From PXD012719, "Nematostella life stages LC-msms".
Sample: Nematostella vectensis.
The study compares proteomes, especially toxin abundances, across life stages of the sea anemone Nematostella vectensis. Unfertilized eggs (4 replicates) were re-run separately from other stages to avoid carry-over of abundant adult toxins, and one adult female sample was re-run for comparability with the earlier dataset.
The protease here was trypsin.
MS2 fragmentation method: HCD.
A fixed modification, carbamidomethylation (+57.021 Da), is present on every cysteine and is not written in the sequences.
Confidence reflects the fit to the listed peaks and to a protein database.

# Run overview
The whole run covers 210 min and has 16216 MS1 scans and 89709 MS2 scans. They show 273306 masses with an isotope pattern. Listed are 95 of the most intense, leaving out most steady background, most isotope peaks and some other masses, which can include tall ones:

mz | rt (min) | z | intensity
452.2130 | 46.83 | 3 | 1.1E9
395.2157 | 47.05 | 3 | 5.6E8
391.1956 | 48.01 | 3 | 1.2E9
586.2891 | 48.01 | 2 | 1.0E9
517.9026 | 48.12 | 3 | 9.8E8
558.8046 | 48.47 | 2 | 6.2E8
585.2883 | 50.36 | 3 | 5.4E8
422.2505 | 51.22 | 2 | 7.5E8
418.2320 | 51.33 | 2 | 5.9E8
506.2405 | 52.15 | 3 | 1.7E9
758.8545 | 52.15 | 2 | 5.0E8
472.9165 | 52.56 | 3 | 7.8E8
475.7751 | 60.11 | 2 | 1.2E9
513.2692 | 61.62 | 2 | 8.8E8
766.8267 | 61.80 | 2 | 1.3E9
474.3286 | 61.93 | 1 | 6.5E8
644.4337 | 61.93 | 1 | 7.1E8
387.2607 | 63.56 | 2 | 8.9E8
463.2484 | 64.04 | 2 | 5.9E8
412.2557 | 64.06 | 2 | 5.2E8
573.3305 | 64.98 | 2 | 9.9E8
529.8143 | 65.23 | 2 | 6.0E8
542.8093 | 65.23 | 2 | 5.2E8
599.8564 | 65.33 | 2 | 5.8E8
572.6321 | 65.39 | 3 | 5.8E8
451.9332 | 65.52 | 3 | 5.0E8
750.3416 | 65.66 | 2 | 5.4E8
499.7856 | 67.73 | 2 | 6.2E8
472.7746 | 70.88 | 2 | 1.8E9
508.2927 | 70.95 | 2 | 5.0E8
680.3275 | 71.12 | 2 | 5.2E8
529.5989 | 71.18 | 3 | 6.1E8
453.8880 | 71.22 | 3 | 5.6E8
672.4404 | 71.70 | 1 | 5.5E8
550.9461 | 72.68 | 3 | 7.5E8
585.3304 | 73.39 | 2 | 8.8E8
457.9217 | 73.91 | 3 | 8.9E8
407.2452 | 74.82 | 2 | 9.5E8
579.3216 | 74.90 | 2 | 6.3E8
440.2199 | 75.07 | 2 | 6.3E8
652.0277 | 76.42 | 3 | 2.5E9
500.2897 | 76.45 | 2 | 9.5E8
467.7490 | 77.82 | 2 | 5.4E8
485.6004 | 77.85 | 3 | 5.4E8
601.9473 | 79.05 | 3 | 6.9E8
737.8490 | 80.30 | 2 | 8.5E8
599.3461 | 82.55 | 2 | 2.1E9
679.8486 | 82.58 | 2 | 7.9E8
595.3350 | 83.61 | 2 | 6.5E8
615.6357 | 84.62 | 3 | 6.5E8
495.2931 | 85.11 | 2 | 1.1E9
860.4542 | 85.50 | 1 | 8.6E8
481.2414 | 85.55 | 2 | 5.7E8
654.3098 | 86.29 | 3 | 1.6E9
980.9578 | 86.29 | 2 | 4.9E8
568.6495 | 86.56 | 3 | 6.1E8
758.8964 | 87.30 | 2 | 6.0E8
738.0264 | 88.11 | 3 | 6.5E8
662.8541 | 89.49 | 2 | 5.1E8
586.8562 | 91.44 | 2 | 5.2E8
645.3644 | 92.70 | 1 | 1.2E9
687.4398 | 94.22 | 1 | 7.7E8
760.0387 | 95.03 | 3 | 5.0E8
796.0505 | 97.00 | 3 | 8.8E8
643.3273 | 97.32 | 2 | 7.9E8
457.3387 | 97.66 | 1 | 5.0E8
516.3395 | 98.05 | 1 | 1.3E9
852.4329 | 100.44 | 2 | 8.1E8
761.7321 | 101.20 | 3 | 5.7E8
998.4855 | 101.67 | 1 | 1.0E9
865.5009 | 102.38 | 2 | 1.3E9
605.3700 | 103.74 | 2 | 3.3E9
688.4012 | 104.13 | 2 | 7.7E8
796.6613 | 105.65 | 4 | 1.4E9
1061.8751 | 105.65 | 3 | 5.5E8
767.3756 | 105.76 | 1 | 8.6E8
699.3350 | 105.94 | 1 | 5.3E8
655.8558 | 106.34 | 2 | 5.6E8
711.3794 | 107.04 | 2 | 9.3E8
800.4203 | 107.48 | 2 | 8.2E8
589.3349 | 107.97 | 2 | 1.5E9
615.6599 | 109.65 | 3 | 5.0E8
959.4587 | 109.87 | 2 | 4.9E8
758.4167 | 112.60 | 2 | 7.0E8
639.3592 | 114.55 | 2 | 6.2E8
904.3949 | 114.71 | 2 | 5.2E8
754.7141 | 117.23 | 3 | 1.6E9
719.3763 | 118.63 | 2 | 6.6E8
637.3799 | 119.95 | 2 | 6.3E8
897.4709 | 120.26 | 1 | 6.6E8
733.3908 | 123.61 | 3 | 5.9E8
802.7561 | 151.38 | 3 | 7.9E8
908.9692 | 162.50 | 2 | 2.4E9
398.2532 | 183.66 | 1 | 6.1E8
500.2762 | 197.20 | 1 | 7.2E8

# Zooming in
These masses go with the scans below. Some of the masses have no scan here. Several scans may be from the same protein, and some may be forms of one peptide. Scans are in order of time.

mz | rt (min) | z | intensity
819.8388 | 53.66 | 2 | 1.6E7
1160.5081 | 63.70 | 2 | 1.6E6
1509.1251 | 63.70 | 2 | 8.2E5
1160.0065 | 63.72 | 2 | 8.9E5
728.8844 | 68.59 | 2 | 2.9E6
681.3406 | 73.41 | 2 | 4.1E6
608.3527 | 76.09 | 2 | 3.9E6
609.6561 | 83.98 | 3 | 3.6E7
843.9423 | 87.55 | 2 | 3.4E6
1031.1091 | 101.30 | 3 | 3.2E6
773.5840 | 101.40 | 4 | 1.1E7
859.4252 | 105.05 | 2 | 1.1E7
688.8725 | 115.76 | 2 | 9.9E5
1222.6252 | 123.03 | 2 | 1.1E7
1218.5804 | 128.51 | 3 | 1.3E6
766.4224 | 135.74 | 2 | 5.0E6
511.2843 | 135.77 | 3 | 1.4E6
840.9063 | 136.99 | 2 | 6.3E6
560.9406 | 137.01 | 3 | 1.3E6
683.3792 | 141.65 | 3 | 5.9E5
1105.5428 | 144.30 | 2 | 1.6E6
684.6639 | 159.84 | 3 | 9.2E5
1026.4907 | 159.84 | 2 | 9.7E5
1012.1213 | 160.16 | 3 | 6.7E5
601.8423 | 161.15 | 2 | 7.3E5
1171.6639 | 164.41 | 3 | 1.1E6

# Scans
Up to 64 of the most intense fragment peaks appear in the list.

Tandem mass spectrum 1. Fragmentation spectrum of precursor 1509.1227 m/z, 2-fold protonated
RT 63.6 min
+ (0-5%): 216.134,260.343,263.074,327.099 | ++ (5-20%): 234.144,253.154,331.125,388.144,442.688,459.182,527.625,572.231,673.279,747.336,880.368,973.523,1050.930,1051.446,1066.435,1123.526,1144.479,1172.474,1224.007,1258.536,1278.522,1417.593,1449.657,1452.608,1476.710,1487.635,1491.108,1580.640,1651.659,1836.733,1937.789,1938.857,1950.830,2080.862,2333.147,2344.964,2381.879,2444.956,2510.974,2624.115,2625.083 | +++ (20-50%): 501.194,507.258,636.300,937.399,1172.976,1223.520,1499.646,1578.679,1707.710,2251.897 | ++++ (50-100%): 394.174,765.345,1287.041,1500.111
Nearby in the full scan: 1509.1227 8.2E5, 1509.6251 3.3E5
Fragment ions: nothing assigned
Candidates, best first: no peptide assigned

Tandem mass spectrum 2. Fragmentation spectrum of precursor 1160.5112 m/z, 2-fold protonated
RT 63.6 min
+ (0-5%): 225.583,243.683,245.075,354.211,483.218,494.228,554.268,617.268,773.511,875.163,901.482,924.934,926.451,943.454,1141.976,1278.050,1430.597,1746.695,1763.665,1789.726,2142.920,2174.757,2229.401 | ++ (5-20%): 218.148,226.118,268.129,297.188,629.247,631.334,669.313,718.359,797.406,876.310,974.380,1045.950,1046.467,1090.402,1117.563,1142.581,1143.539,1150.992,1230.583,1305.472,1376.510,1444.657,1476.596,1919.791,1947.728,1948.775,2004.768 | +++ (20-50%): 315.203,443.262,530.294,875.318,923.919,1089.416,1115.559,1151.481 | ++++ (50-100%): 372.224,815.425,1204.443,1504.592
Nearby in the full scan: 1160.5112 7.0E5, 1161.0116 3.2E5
Fragment ions:
* 218.148 = y2 +AK
* 315.203 = y3 +P
* 372.224 = y4 +G
* 443.262 = y5 +A
* 530.294 = y6 +S
* 631.334 = y7 +T
* 718.359 = y8 +S
* 815.425 = y9 +P
* 1115.559 = y12 +TAQ
* 1230.583 = y13 +D
* 1444.657 = y15 +VD
* 923.919 = y18^2 +RMD
* 1045.950 = y20^2 +ED
* 876.310 = b7
* 1090.402 = b9 +VD
* 1948.775 = b18
* 297.188 = y3-H2O
* 354.211 = y4-H2O
* 797.406 = y9-H2O
* 926.451 = y10-NH3
* 1151.481 = precursor-H2O^2
* 226.118 = QP internal
* 245.075 = DE internal
Candidates, best first:
#1 (+43.01)-ADEDRMDVDDTAQPSTSAGPAK - 85%
#2 something unlisted - 15%
Source protein: RING-type domain-containing protein (NEMVEDRAFT_v1g169697, A7SEK8)

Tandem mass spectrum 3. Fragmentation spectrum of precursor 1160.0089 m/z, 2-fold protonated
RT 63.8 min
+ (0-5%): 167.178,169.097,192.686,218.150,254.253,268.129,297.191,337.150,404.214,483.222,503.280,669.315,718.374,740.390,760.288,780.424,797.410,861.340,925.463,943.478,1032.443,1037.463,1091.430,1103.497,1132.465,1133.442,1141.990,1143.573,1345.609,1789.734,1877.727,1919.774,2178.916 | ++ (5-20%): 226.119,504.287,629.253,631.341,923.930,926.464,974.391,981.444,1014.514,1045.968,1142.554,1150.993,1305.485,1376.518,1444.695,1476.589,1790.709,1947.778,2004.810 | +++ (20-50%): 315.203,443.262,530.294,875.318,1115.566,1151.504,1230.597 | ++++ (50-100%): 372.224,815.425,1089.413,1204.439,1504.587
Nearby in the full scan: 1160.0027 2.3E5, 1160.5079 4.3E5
Compared with scan 2, this peptide measures about 1.00 Da lighter. Recurring here: that scan's y6, y7, y8, y9, y12, y13, y18^2 and y20^2. Moved by the same mass: that scan's b7 to 875.318, b9 to 1089.413, b18 to 1947.778.
Fragment ions:
* 218.150 = y2 +AK
* 315.203 = y3 +P
* 372.224 = y4 +G
* 443.262 = y5 +A
* 530.294 = y6 +S
* 631.341 = y7 +T
* 718.374 = y8 +S
* 815.425 = y9 +P
* 943.478 = y10 +Q
* 1014.514 = y11 +A
* 1115.566 = y12 +T
* 1230.597 = y13 +D
* 1345.609 = y14 +D
* 1444.695 = y15 +V
* 923.930 = y18^2 +RMD
* 981.444 = y19^2 +D
* 1045.968 = y20^2 +E
* 1103.497 = y21^2 +D
* 629.253 = b5
* 760.288 = b6 +M
* 875.318 = b7 +D
* 974.391 = b8 +V
* 1089.413 = b9 +D
* 1204.439 = b10 +D
* 1305.485 = b11 +T
* 1376.518 = b12 +A
* 1504.587 = b13 +Q
* 1789.734 = b16 +PST
* 1947.778 = b18 +SA
* 2004.810 = b19 +G
* 297.191 = y3-H2O
* 797.410 = y9-H2O
* 925.463 = y10-H2O
* 926.464 = y10-NH3
* 1037.463 = y20-NH3^2
* 1476.589 = a13
* 1150.993 = precursor-H2O^2
* 1151.504 = precursor-NH3^2
* 169.097 = PA internal
* 226.119 = QP internal
Candidates, best first:
#1 (+42.01)-ADEDRMDVDDTAQPSTSAGPAK - 99%
Source protein: RING-type domain-containing protein (NEMVEDRAFT_v1g169697, A7SEK8)

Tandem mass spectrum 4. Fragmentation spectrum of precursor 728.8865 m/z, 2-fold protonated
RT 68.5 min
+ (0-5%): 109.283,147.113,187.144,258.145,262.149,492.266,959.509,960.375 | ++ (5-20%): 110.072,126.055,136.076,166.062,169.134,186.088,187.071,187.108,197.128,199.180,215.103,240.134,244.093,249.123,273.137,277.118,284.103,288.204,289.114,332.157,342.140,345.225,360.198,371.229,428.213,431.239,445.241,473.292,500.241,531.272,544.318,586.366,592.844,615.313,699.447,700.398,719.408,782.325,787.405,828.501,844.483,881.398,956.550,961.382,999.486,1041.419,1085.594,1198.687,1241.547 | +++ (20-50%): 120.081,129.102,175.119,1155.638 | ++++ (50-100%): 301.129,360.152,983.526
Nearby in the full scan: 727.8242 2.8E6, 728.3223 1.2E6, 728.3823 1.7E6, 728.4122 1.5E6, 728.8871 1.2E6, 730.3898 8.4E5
Fragment ions:
* 175.119 = y1 +R
* 288.204 = y2 +I
* 844.483 = y7
* 959.509 = y8 +D
* 1155.638 = y10 +PV
* 301.129 = b2 +YH
* 273.137 = a2
* 110.072 = immonium H
* 136.076 = immonium Y
Candidates, best first:
#1 YHPVDIENTVIR as its M+1 isotope - 80%
#2 something unlisted - 20%
Source protein: AMP-dependent synthetase/ligase domain-containing protein (NEMVEDRAFT_v1g146217, A7T518), if the peptide is right

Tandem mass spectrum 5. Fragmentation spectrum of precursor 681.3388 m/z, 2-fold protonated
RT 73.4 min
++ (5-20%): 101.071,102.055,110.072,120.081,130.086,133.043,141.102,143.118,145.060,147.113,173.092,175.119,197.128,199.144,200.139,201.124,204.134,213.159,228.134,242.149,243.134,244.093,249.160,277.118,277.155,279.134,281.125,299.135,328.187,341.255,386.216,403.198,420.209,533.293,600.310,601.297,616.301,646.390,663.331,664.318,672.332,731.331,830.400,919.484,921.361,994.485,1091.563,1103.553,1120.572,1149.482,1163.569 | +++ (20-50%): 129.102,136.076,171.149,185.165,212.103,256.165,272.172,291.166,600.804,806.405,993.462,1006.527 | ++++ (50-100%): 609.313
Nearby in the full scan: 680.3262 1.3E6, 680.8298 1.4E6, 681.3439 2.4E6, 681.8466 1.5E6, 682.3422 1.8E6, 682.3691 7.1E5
Fragment ions:
* 147.113 = y1 +K
* 204.134 = y2 +G
* 291.166 = y3 +S
* 420.209 = y4 +E
* 533.293 = y5 +L
* 806.405 = y7 +CL
* 919.484 = y8 +L
* 1006.527 = y9 +S
* 1120.572 = y10 +N
* 609.313 = y11^2 +P
* 145.060 = b2 +GS
* 129.102 = y1-H2O
* 130.086 = y1-NH3
* 1103.553 = y10-NH3
* 600.310 = y11-H2O^2
* 600.804 = y11-NH3^2
* 672.332 = precursor-H2O^2
* 281.125 = SPN-H2O internal
* 299.135 = SPN internal
* 102.055 = immonium E
* 133.043 = immonium C(cam)
Candidates, best first:
#1 GSPNSLCLLESGK - 99%
Source protein: AMP-dependent synthetase/ligase domain-containing protein (NEMVEDRAFT_v1g146217, A7T518)

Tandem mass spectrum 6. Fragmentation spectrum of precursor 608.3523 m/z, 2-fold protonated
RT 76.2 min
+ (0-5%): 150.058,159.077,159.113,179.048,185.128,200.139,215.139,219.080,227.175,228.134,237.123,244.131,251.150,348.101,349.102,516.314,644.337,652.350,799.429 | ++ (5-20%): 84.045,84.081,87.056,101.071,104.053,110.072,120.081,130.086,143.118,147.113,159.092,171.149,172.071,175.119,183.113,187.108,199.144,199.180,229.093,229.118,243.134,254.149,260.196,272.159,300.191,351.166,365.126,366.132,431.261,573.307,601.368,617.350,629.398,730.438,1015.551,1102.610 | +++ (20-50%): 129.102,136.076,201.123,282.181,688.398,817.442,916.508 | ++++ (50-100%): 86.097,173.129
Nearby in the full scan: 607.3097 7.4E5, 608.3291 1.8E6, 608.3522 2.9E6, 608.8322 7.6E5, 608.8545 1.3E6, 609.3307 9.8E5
Fragment ions:
* 147.113 = y1 +K
* 260.196 = y2 +L
* 431.261 = y4 +GN
* 601.368 = y6 +GI
* 688.398 = y7 +S
* 817.442 = y8 +E
* 916.508 = y9 +V
* 1102.610 = y11 +SV
* 201.123 = b2 +IS
* 300.191 = b3 +V
* 129.102 = y1-H2O
* 130.086 = y1-NH3
* 799.429 = y8-H2O
* 183.113 = b2-H2O
* 282.181 = b3-H2O
* 173.129 = a2
* 159.113 = SV-CO internal
* 171.149 = VV-CO internal
* 172.071 = GN internal
* 187.108 = SV internal
* 199.144 = VV internal
* 200.139 = NL-CO internal
* 228.134 = NL internal
* 229.118 = VE internal
* 84.045 = immonium E-H2O
* 84.081 = immonium K-NH3
* 86.097 = immonium L/I
* 87.056 = immonium N
Candidates, best first:
#1 ISVVESGIGNLK - 99%
Source protein: Leucine-rich repeat protein soc-2 homolog (v1g189306, A7SFP1)

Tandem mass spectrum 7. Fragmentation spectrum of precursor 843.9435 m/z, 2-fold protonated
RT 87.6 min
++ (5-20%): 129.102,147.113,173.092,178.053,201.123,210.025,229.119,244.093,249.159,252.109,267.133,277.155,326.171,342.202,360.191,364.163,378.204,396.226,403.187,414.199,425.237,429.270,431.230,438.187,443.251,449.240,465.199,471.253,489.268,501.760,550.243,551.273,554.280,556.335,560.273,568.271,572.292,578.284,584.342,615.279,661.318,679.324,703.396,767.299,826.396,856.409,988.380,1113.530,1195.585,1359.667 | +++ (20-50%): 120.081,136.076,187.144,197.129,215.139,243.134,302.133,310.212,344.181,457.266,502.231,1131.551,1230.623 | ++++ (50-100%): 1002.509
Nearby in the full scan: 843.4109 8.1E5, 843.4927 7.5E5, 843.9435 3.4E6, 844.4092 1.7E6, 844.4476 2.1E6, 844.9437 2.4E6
Fragment ions: nothing assigned
Candidates, best first: none found

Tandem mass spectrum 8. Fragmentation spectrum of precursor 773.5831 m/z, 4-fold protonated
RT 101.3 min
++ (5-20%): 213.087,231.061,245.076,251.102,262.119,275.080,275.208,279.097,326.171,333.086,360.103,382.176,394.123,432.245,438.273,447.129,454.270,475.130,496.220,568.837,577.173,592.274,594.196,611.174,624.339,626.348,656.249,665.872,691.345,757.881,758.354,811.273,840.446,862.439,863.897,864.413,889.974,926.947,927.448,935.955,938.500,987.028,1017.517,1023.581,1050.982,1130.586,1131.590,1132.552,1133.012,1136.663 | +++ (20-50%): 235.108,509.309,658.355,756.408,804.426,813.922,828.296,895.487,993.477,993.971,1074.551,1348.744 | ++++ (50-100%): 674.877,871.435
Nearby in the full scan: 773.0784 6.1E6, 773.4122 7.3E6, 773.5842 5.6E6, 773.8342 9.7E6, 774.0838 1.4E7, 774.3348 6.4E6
Fragment ions:
* 275.208 = y2 +KK
* 438.273 = y3 +Y
* 509.309 = y4 +A
* 624.339 = y5 +D
* 895.487 = y8 +GTL
* 1023.581 = y9 +K
* 1136.663 = y10 +L
* 568.837 = y10^2
* 626.348 = y11^2 +D
* 1348.744 = y12 +P
* 674.877 = y12^2
* 756.408 = y13^2 +Y
* 813.922 = y14^2 +D
* 871.435 = y15^2 +D
* 935.955 = y16^2 +E
* 993.477 = y17^2 +D
* 1050.982 = y18^2 +D
* 235.108 = b2 +SF
* 382.176 = b3 +F
* 496.220 = b4 +N
* 656.249 = b5 +C
* 828.296 = b7 +GD
* 665.872 = y12-H2O^2
* 926.947 = y16-H2O^2
* 927.448 = y16-NH3^2
* 811.273 = b7-NH3
* 213.087 = PD internal
* 231.061 = DD internal
* 245.076 = DE internal
* 251.102 = DY-CO internal
* 262.119 = FN internal
* 275.080 = NC internal
* 279.097 = DY internal
* 326.171 = PDL internal
* 333.086 = CGD internal
* 360.103 = DDE internal
* 394.123 = DYD internal
* 447.129 = NCGD internal
* 475.130 = DDED internal
* 993.971 = y17^2 iso1
Candidates, best first:
#1 SFFNCGDYDDEDDYPDLKGTLDAYKK - 99%
Source protein: EF-hand domain-containing protein (NEMVEDRAFT_v1g98111, A7RYV6)

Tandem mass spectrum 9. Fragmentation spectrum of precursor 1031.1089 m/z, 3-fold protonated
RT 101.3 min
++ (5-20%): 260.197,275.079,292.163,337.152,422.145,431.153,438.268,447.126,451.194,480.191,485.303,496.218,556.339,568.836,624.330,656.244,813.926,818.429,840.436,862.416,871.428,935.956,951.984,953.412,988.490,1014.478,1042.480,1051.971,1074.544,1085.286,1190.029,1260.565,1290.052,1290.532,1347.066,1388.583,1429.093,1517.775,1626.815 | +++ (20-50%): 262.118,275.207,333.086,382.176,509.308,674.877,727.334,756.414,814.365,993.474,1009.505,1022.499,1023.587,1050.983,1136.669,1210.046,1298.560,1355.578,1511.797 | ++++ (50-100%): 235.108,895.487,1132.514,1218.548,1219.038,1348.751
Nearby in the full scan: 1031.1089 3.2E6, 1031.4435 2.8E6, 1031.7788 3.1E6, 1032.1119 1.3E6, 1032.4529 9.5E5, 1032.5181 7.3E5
The same neutral mass as scan 8, at another charge and at about the same time. Shared peaks include that scan's y12, y12^2, y13^2, y14^2, y15^2, y16^2, y17^2 and y18^2.
Fragment ions:
* 275.207 = y2 +KK
* 438.268 = y3 +Y
* 509.308 = y4 +A
* 624.330 = y5 +D
* 895.487 = y8 +GTL
* 1023.587 = y9 +K
* 1136.669 = y10 +L
* 568.836 = y10^2
* 1348.751 = y12 +PD
* 674.877 = y12^2
* 1511.797 = y13 +Y
* 756.414 = y13^2
* 1626.815 = y14 +D
* 813.926 = y14^2
* 871.428 = y15^2 +D
* 935.956 = y16^2 +E
* 993.474 = y17^2 +D
* 1050.983 = y18^2 +D
* 1132.514 = y19^2 +Y
* 1190.029 = y20^2 +D
* 1218.548 = y21^2 +G
* 1298.560 = y22^2 +C
* 1355.578 = y23^2 +N
* 1429.093 = y24^2 +F
* 235.108 = b2 +SF
* 382.176 = b3 +F
* 496.218 = b4 +N
* 656.244 = b5 +C
* 862.416 = y15-H2O^2
* 1042.480 = y18-NH3^2
* 1210.046 = y21-NH3^2
* 1290.052 = y22-NH3^2
* 1347.066 = y23-NH3^2
* 262.118 = FN internal
* 275.079 = NC internal
* 292.163 = YK internal
* 333.086 = CGD internal
* 447.126 = NCGD internal
Candidates, best first:
#1 SFFNCGDYDDEDDYPDLKGTLDAYKK - 99%
Source protein: EF-hand domain-containing protein (NEMVEDRAFT_v1g98111, A7RYV6)

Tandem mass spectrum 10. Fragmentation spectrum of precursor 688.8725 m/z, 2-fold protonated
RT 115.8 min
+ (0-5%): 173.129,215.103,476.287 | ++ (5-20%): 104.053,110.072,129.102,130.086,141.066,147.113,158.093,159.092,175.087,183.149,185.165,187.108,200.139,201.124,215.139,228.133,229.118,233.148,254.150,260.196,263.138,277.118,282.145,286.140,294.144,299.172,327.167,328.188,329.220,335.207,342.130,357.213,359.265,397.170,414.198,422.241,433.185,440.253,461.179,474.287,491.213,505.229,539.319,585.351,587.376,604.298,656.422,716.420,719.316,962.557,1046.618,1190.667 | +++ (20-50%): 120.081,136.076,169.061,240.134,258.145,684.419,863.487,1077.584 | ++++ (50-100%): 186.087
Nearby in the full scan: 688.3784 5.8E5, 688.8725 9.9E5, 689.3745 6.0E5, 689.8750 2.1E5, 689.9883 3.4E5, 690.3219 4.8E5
Fragment ions:
* 147.113 = y1 +K
* 260.196 = y2 +I
* 359.265 = y3 +V
* 474.287 = y4 +D
* 587.376 = y5 +L
* 716.420 = y6 +E
* 863.487 = y7 +F
* 962.557 = y8 +V
* 1077.584 = y9 +D
* 1190.667 = y10 +I
* 186.087 = b2 +AN
* 299.172 = b3 +I
* 414.198 = b4 +D
* 129.102 = y1-H2O
* 130.086 = y1-NH3
* 169.061 = b2-NH3
* 282.145 = b3-NH3
* 397.170 = b4-NH3
* 158.093 = a2
* 187.108 = DV-CO internal
* 200.139 = NI-CO internal
* 201.124 = ID-CO internal
* 215.103 = DV internal
* 228.133 = NI internal
* 229.118 = ID internal
* 277.118 = FE internal
* 328.188 = IDV internal
* 491.213 = DVFE internal
* 505.229 = FELD internal
* 120.081 = immonium F
Candidates, best first:
#1 ANIDVFELDVIK as its M+1 isotope - 90%
Source protein: Uncharacterized protein (NEMVEDRAFT_v1g248894, A8DVA3)

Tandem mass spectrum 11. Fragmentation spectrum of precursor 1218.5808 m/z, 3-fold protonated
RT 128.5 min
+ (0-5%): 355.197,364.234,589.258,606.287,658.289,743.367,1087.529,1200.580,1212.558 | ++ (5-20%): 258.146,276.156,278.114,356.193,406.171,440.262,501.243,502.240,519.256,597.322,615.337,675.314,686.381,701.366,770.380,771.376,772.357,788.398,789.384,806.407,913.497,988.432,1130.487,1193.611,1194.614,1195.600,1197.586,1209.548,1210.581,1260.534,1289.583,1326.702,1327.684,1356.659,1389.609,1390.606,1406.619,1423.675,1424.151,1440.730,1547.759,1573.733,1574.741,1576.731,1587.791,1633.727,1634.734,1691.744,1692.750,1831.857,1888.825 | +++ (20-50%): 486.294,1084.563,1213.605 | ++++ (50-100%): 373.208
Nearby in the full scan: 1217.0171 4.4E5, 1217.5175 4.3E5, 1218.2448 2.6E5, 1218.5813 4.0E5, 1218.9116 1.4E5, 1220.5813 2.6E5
Fragment ions:
* 276.156 = y2 +EK
* 373.208 = y3 +P
* 486.294 = y4 +L
* 615.337 = y5 +E
* 686.381 = y6 +A
* 913.497 = y8 +NI
* 1084.563 = y10 +GN
* 1213.605 = y11 +E
* 1326.702 = y12 +I
* 1440.730 = y13 +N
* 1587.791 = y14 +F
* 1831.857 = y16 +DE
* 1423.675 = y26^2
* 278.114 = b2 +YN
* 406.171 = b3 +Q
* 519.256 = b4 +L
* 606.287 = b5 +S
* 806.407 = b7 +SL
* 258.146 = y2-H2O
* 355.197 = y3-H2O
* 597.322 = y5-H2O
* 1195.600 = y11-H2O
* 501.243 = b4-H2O
* 589.258 = b5-NH3
* 675.314 = b6-H2O
* 788.398 = b7-H2O
* 789.384 = b7-NH3
* 1200.580 = b11-H2O
* 1633.727 = b15-NH3
* 356.193 = NQL internal
* 1634.734 = b15-NH3 iso1
Candidates, best first:
#1 YNQLSSLPDSLANCSGIDEFNIEGNNIAELPEK as its M+2 isotope - 90%
#2 YNQLSSLPDSLAN(+0.98)CSGIDEFNIEGNNIAELPEK as its M+1 isotope - 10%
The 1 Da shift has two readings: isotope or deamidation.
Source protein: Leucine-rich repeat protein soc-2 homolog (v1g189306, A7SFP1)

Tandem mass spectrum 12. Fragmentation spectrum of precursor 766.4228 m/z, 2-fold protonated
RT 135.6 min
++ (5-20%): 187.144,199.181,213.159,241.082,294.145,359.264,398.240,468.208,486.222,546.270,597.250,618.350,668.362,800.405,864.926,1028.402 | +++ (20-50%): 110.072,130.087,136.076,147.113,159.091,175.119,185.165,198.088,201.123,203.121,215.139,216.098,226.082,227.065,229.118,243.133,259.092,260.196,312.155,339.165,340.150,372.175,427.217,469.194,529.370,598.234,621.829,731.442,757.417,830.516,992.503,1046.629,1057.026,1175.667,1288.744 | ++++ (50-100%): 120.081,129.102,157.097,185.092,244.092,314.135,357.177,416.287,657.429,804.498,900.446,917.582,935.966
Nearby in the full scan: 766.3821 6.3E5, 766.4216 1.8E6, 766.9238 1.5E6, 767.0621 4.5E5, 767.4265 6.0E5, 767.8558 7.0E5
Fragment ions:
* 147.113 = y1 +K
* 260.196 = y2 +L
* 359.264 = y3 +V
* 416.287 = y4 +G
* 529.370 = y5 +I
* 657.429 = y7 +GA
* 804.498 = y8 +F
* 917.582 = y9 +L
* 1046.629 = y10 +E
* 1175.667 = y11 +E
* 1288.744 = y12 +I
* 244.092 = b2 +QD
* 357.177 = b3 +I
* 486.222 = b4 +E
* 129.102 = y1-H2O
* 130.087 = y1-NH3
* 226.082 = b2-H2O
* 227.065 = b2-NH3
* 339.165 = b3-H2O
* 340.150 = b3-NH3
* 468.208 = b4-H2O
* 469.194 = b4-NH3
* 597.250 = b5-H2O
* 598.234 = b5-NH3
* 216.098 = a2
* 757.417 = precursor-H2O^2
* 157.097 = GV internal
* 185.165 = VL-CO internal
* 201.123 = DI-CO internal
* 213.159 = VL internal
* 215.139 = IE-CO internal
* 229.118 = DI internal
* 241.082 = EE-H2O internal
* 243.133 = IE internal
* 259.092 = EE internal
* 372.175 = IEE internal
* 120.081 = immonium F
Candidates, best first:
#1 QDIEELFGAIGVLK - 99%
Source protein: RRM domain-containing protein (NEMVEDRAFT_v1g243314, A7S745)

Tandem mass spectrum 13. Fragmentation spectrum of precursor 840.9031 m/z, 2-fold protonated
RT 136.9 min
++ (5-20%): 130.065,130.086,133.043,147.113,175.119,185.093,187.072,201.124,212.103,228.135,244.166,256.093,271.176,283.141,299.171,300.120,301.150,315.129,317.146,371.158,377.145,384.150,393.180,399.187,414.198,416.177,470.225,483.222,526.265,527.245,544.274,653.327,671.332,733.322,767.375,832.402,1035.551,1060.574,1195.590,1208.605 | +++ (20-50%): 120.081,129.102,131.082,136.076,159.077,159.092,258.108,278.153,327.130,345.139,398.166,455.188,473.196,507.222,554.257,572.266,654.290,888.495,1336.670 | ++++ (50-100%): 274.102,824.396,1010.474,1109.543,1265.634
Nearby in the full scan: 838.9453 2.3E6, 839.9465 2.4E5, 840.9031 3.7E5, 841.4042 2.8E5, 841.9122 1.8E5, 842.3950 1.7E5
Fragment ions:
* 147.113 = y1 +K
* 278.153 = y2 +M
* 393.180 = y3 +D
* 507.222 = y4 +N
* 654.290 = y5 +F
* 767.375 = y6 +L
* 824.396 = y7 +G
* 1010.474 = y8 +W
* 1109.543 = y9 +V
* 1208.605 = y10 +V
* 1265.634 = y11 +G
* 1336.670 = y12 +A
* 159.077 = b2 +SA
* 274.102 = b3 +D
* 345.139 = b4 +A
* 416.177 = b5 +A
* 473.196 = b6 +G
* 572.266 = b7 +V
* 671.332 = b8 +V
* 129.102 = y1-H2O
* 130.086 = y1-NH3
* 256.093 = b3-H2O
* 327.130 = b4-H2O
* 398.166 = b5-H2O
* 455.188 = b6-H2O
* 554.257 = b7-H2O
* 653.327 = b8-H2O
* 131.082 = a2
* 317.146 = a4
* 544.274 = a7
* 187.072 = AD internal
* 228.135 = AGV internal
* 258.108 = ADA internal
* 299.171 = AAGV internal
* 315.129 = DAAG internal
* 377.145 = FND internal
* 120.081 = immonium F
* 159.092 = immonium W
Candidates, best first:
#1 SADAAGVVWGLFNDMK - 99%
Source protein: Uncharacterized protein (NEMVEDRAFT_v1g248894, A8DVA3)

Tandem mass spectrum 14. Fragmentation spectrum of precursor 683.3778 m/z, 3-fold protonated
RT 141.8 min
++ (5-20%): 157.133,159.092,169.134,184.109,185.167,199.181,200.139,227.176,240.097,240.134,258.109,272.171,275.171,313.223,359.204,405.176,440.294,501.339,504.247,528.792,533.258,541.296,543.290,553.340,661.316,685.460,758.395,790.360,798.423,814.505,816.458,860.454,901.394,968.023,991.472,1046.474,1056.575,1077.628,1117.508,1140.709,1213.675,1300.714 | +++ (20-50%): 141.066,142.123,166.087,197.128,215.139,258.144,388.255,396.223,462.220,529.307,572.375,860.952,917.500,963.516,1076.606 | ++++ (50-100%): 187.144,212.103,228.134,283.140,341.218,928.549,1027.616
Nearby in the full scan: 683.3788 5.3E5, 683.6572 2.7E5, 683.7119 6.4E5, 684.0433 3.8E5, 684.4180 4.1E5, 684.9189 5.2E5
Fragment ions:
* 272.171 = y2 +PR
* 359.204 = y3 +S
* 529.307 = y5 +GL
* 816.458 = y8 +SSL
* 963.516 = y9 +F
* 1076.606 = y10 +L
* 1213.675 = y11 +H
* 1300.714 = y12 +S
* 860.952 = y16^2
* 917.500 = y17^2 +L
* 968.023 = y18^2 +T
* 215.139 = b2 +IT
* 228.134 = y4-NH3^2
* 197.128 = b2-H2O
* 187.144 = a2
* 240.134 = SLG-H2O internal
* 258.144 = SLG internal
Candidates, best first:
#1 ITLTTAFSHLFSSLGLSPR - 99%
Source protein: AMP-dependent synthetase/ligase domain-containing protein (NEMVEDRAFT_v1g146217, A7T518)

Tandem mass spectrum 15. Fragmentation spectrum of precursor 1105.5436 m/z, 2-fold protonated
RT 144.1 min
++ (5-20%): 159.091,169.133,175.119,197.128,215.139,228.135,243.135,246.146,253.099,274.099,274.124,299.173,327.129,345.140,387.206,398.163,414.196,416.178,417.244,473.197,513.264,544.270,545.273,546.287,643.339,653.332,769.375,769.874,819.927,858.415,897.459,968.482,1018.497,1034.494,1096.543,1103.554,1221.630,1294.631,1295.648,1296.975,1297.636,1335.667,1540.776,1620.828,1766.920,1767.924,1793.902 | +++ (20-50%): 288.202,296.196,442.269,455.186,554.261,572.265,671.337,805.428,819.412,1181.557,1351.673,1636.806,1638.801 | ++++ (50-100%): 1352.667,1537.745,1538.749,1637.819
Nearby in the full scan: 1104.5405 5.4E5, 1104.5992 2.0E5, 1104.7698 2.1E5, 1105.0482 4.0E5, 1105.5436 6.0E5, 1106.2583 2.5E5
Fragment ions:
* 175.119 = y1 +R
* 288.202 = y2 +L
* 417.244 = y3 +E
* 546.287 = y4 +E
* 805.428 = y6 +MK
* 1034.494 = y8 +ND
* 1181.557 = y9 +F
* 1294.631 = y10 +L
* 1351.673 = y11 +G
* 1537.745 = y12 +W
* 769.375 = y12^2
* 1636.806 = y13 +V
* 274.099 = b3 +SAD
* 345.140 = b4 +A
* 416.178 = b5 +A
* 473.197 = b6 +G
* 572.265 = b7 +V
* 671.337 = b8 +V
* 327.129 = b4-H2O
* 398.163 = b5-H2O
* 455.186 = b6-H2O
* 554.261 = b7-H2O
* 653.332 = b8-H2O
* 544.270 = a7
* 643.339 = a8
* 215.139 = EL-CO internal
* 228.135 = AGV internal
* 243.135 = EL internal
* 299.173 = AAGV internal
* 159.091 = immonium W
* 545.273 = a7 iso1
* 769.874 = y12^2 iso1
* 1352.667 = y11 iso1
* 1538.749 = y12 iso1
* 1637.819 = y13 iso1
Candidates, best first:
#1 SADAAGVVWGLFNDMKEELR as its M+2 isotope - 99%
Source protein: Uncharacterized protein (NEMVEDRAFT_v1g248894, A8DVA3)

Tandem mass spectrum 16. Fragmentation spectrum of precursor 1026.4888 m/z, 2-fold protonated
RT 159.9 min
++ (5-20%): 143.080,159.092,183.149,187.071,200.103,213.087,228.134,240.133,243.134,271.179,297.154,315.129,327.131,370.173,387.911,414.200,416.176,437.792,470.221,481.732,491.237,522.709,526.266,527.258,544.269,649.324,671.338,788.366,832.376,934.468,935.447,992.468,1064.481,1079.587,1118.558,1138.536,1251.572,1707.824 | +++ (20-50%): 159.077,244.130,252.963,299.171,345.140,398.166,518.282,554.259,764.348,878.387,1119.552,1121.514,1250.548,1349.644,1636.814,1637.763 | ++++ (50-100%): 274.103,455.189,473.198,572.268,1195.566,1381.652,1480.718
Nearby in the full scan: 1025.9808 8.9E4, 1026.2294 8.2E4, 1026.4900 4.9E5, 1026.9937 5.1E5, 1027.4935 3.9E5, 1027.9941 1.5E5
Relative to scan 13, this peptide measures about 371.17 Da heavier. The peaks in common include that scan's b2, b3, b4, b5, b6, b7 and b8. Shifted by that mass: that scan's y1 to 518.282 (y4 here), y2 to 649.324 (y5 here), y3 to 764.348 (y6 here), y4 to 878.387 (y7 here), y6 to 1138.536 (y9 here).
Fragment ions:
* 518.282 = y4
* 649.324 = y5 +M
* 764.348 = y6 +D
* 878.387 = y7 +N
* 1138.536 = y9 +LF
* 1195.566 = y10 +G
* 1381.652 = y11 +W
* 1480.718 = y12 +V
* 1636.814 = y14 +GV
* 1707.824 = y15 +A
* 159.077 = b2 +SA
* 274.103 = b3 +D
* 345.140 = b4 +A
* 416.176 = b5 +A
* 473.198 = b6 +G
* 572.268 = b7 +V
* 671.338 = b8 +V
* 243.134 = y2-H2O
* 1121.514 = y9-NH3
* 327.131 = b4-H2O
* 398.166 = b5-H2O
* 455.189 = b6-H2O
* 554.259 = b7-H2O
* 544.269 = a7
* 143.080 = AA internal
* 187.071 = AD internal
* 200.103 = AAG internal
* 228.134 = AGV internal
* 299.171 = AAGV internal
* 315.129 = DAAG internal
* 159.092 = immonium W
Candidates, best first:
#1 SADAAGVVWGLFNDMKEEL - 99%
Source protein: Uncharacterized protein (NEMVEDRAFT_v1g248894, A8DVA3)

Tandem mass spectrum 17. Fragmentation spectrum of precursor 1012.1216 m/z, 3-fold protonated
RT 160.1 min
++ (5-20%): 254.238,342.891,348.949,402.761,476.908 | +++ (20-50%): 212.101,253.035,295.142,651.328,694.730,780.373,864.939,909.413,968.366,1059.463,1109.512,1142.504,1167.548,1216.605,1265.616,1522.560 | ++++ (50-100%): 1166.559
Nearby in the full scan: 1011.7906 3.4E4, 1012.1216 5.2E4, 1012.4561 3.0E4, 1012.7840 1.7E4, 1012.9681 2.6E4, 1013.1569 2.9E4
Fragment ions:
* 651.328 = y5
* 780.373 = y6 +E
* 909.413 = y7 +E
* 1109.512 = y9 +SL
* 1166.559 = y10 +G
* 1265.616 = y11 +V
Candidates, best first:
#1 TDFTQTDGAMHDAMFVVGSLEETMMLR as its M+1 isotope - 60%
#2 something unlisted - 40%
Source protein: AMP-dependent synthetase/ligase domain-containing protein (NEMVEDRAFT_v1g146217, A7T518), if the peptide is right

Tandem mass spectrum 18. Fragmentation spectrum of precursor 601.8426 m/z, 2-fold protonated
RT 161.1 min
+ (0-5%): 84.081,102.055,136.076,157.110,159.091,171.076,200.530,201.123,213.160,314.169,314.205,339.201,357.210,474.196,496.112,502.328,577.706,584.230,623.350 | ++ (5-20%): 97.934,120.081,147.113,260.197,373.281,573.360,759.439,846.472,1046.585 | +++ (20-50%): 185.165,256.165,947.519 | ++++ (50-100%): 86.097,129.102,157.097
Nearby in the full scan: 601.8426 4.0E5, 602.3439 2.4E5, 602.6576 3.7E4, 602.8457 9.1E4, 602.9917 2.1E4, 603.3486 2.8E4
Fragment ions:
* 147.113 = y1 +K
* 260.197 = y2 +L
* 373.281 = y3 +L
* 502.328 = y4 +E
* 573.360 = y5 +A
* 759.439 = y6 +W
* 846.472 = y7 +S
* 947.519 = y8 +T
* 1046.585 = y9 +V
* 157.097 = b1 +(+43.01)-L
* 256.165 = b2 +V
* 357.210 = b3 +T
* 339.201 = b3-H2O
* 129.102 = a1
* 201.123 = VT internal
* 314.169 = AEL internal
* 474.196 = SWAE internal
* 84.081 = immonium K-NH3
* 86.097 = immonium L/I
* 102.055 = immonium E
* 159.091 = immonium W
Candidates, best first:
#1 (+43.01)-LVTSWAELLK - 90%
Source protein: Uncharacterized protein (NEMVEDRAFT_v1g248894, A8DVA3)

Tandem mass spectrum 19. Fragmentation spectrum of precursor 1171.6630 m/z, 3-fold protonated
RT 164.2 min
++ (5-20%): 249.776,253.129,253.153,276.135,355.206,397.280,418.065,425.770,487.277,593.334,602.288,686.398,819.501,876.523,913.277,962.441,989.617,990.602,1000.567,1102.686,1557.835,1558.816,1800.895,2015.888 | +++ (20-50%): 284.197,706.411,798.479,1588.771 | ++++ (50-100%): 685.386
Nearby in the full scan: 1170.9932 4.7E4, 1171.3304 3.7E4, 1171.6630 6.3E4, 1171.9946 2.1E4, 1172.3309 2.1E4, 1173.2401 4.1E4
Fragment ions:
* 685.386 = y6
* 798.479 = y7 +L
* 1000.567 = y9 +TT
* 1557.835 = y14
* 284.197 = b3 +IAV
* 397.280 = b4 +L
* 819.501 = b8
* 876.523 = b9 +G
* 989.617 = b10 +L
* 1102.686 = b11 +L
* 593.334 = PPEVGL internal
Candidates, best first:
#1 IAVLPPEVGLLPNLETLALSENNLTTLPDNLVK as its M+2 isotope - 80%
#2 something unlisted - 20%
Source protein: Leucine-rich repeat protein soc-2 homolog (v1g189306, A7SFP1), if the peptide is right

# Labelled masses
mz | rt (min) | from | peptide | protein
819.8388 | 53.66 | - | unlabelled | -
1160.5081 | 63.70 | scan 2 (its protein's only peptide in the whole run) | (+43.01)-ADEDRMDVDDTAQPSTSAGPAK | RING-type domain-containing protein (A7SEK8) (rests on one peptide)
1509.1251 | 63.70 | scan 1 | unlabelled | -
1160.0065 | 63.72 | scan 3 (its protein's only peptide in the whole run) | (+42.01)-ADEDRMDVDDTAQPSTSAGPAK | RING-type domain-containing protein (A7SEK8) (rests on one peptide)
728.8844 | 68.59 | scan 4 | YHPVDIENTVIR as its M+1 isotope (uncertain) | AMP-dependent synthetase/ligase domain-containing protein (A7T518), if the peptide is right
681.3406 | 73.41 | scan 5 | GSPNSLCLLESGK | AMP-dependent synthetase/ligase domain-containing protein (A7T518)
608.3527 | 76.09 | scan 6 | ISVVESGIGNLK | v1g189306
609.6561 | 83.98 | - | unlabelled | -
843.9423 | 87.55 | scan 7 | unlabelled | -
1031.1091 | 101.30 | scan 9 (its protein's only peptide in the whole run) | SFFNCGDYDDEDDYPDLKGTLDAYKK | EF-hand domain-containing protein (A7RYV6) (rests on one peptide)
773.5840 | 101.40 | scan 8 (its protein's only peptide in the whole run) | SFFNCGDYDDEDDYPDLKGTLDAYKK | EF-hand domain-containing protein (A7RYV6) (rests on one peptide)
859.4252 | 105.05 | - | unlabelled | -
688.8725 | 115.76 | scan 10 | ANIDVFELDVIK as its M+1 isotope | Uncharacterized protein (A8DVA3)
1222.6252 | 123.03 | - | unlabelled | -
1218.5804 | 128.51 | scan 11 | YNQLSSLPDSLANCSGIDEFNIEGNNIAELPEK as its M+2 isotope | v1g189306
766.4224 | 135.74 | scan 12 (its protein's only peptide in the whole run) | QDIEELFGAIGVLK | RRM domain-containing protein (A7S745) (rests on one peptide)
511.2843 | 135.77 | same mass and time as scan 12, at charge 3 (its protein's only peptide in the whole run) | QDIEELFGAIGVLK | RRM domain-containing protein (A7S745) (rests on one peptide)
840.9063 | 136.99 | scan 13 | SADAAGVVWGLFNDMK | Uncharacterized protein (A8DVA3)
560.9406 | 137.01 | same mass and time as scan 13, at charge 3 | SADAAGVVWGLFNDMK | Uncharacterized protein (A8DVA3)
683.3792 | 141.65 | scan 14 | ITLTTAFSHLFSSLGLSPR | AMP-dependent synthetase/ligase domain-containing protein (A7T518)
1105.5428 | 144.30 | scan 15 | SADAAGVVWGLFNDMKEELR as its M+2 isotope | Uncharacterized protein (A8DVA3)
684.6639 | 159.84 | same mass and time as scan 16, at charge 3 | SADAAGVVWGLFNDMKEEL | Uncharacterized protein (A8DVA3)
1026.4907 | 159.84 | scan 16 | SADAAGVVWGLFNDMKEEL | Uncharacterized protein (A8DVA3)
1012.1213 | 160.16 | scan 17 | TDFTQTDGAMHDAMFVVGSLEETMMLR as its M+1 isotope (uncertain) | AMP-dependent synthetase/ligase domain-containing protein (A7T518), if the peptide is right
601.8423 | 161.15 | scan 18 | (+43.01)-LVTSWAELLK | Uncharacterized protein (A8DVA3)
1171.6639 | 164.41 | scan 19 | IAVLPPEVGLLPNLETLALSENNLTTLPDNLVK as its M+2 isotope (uncertain) | v1g189306, if the peptide is right

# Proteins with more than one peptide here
- Scans 5 and 14: 2 peptides of AMP-dependent synthetase/ligase domain-containing protein (NEMVEDRAFT_v1g146217, A7T518). These scans cover residues 81-99 and 144-156 of its 280 residues. Scans 4 and 17 may belong here too.
- Scans 6 and 11: 2 peptides of Leucine-rich repeat protein soc-2 homolog (v1g189306, A7SFP1). These scans cover residues 190-201 and 279-311 of its 577 residues. Scan 19 may belong here too.
- Scans 10, 13, 15, 16 and 18: 5 peptides of Uncharacterized protein (NEMVEDRAFT_v1g248894, A8DVA3). These scans cover residues 14-23, 40-59 and 76-87 of its 138 residues.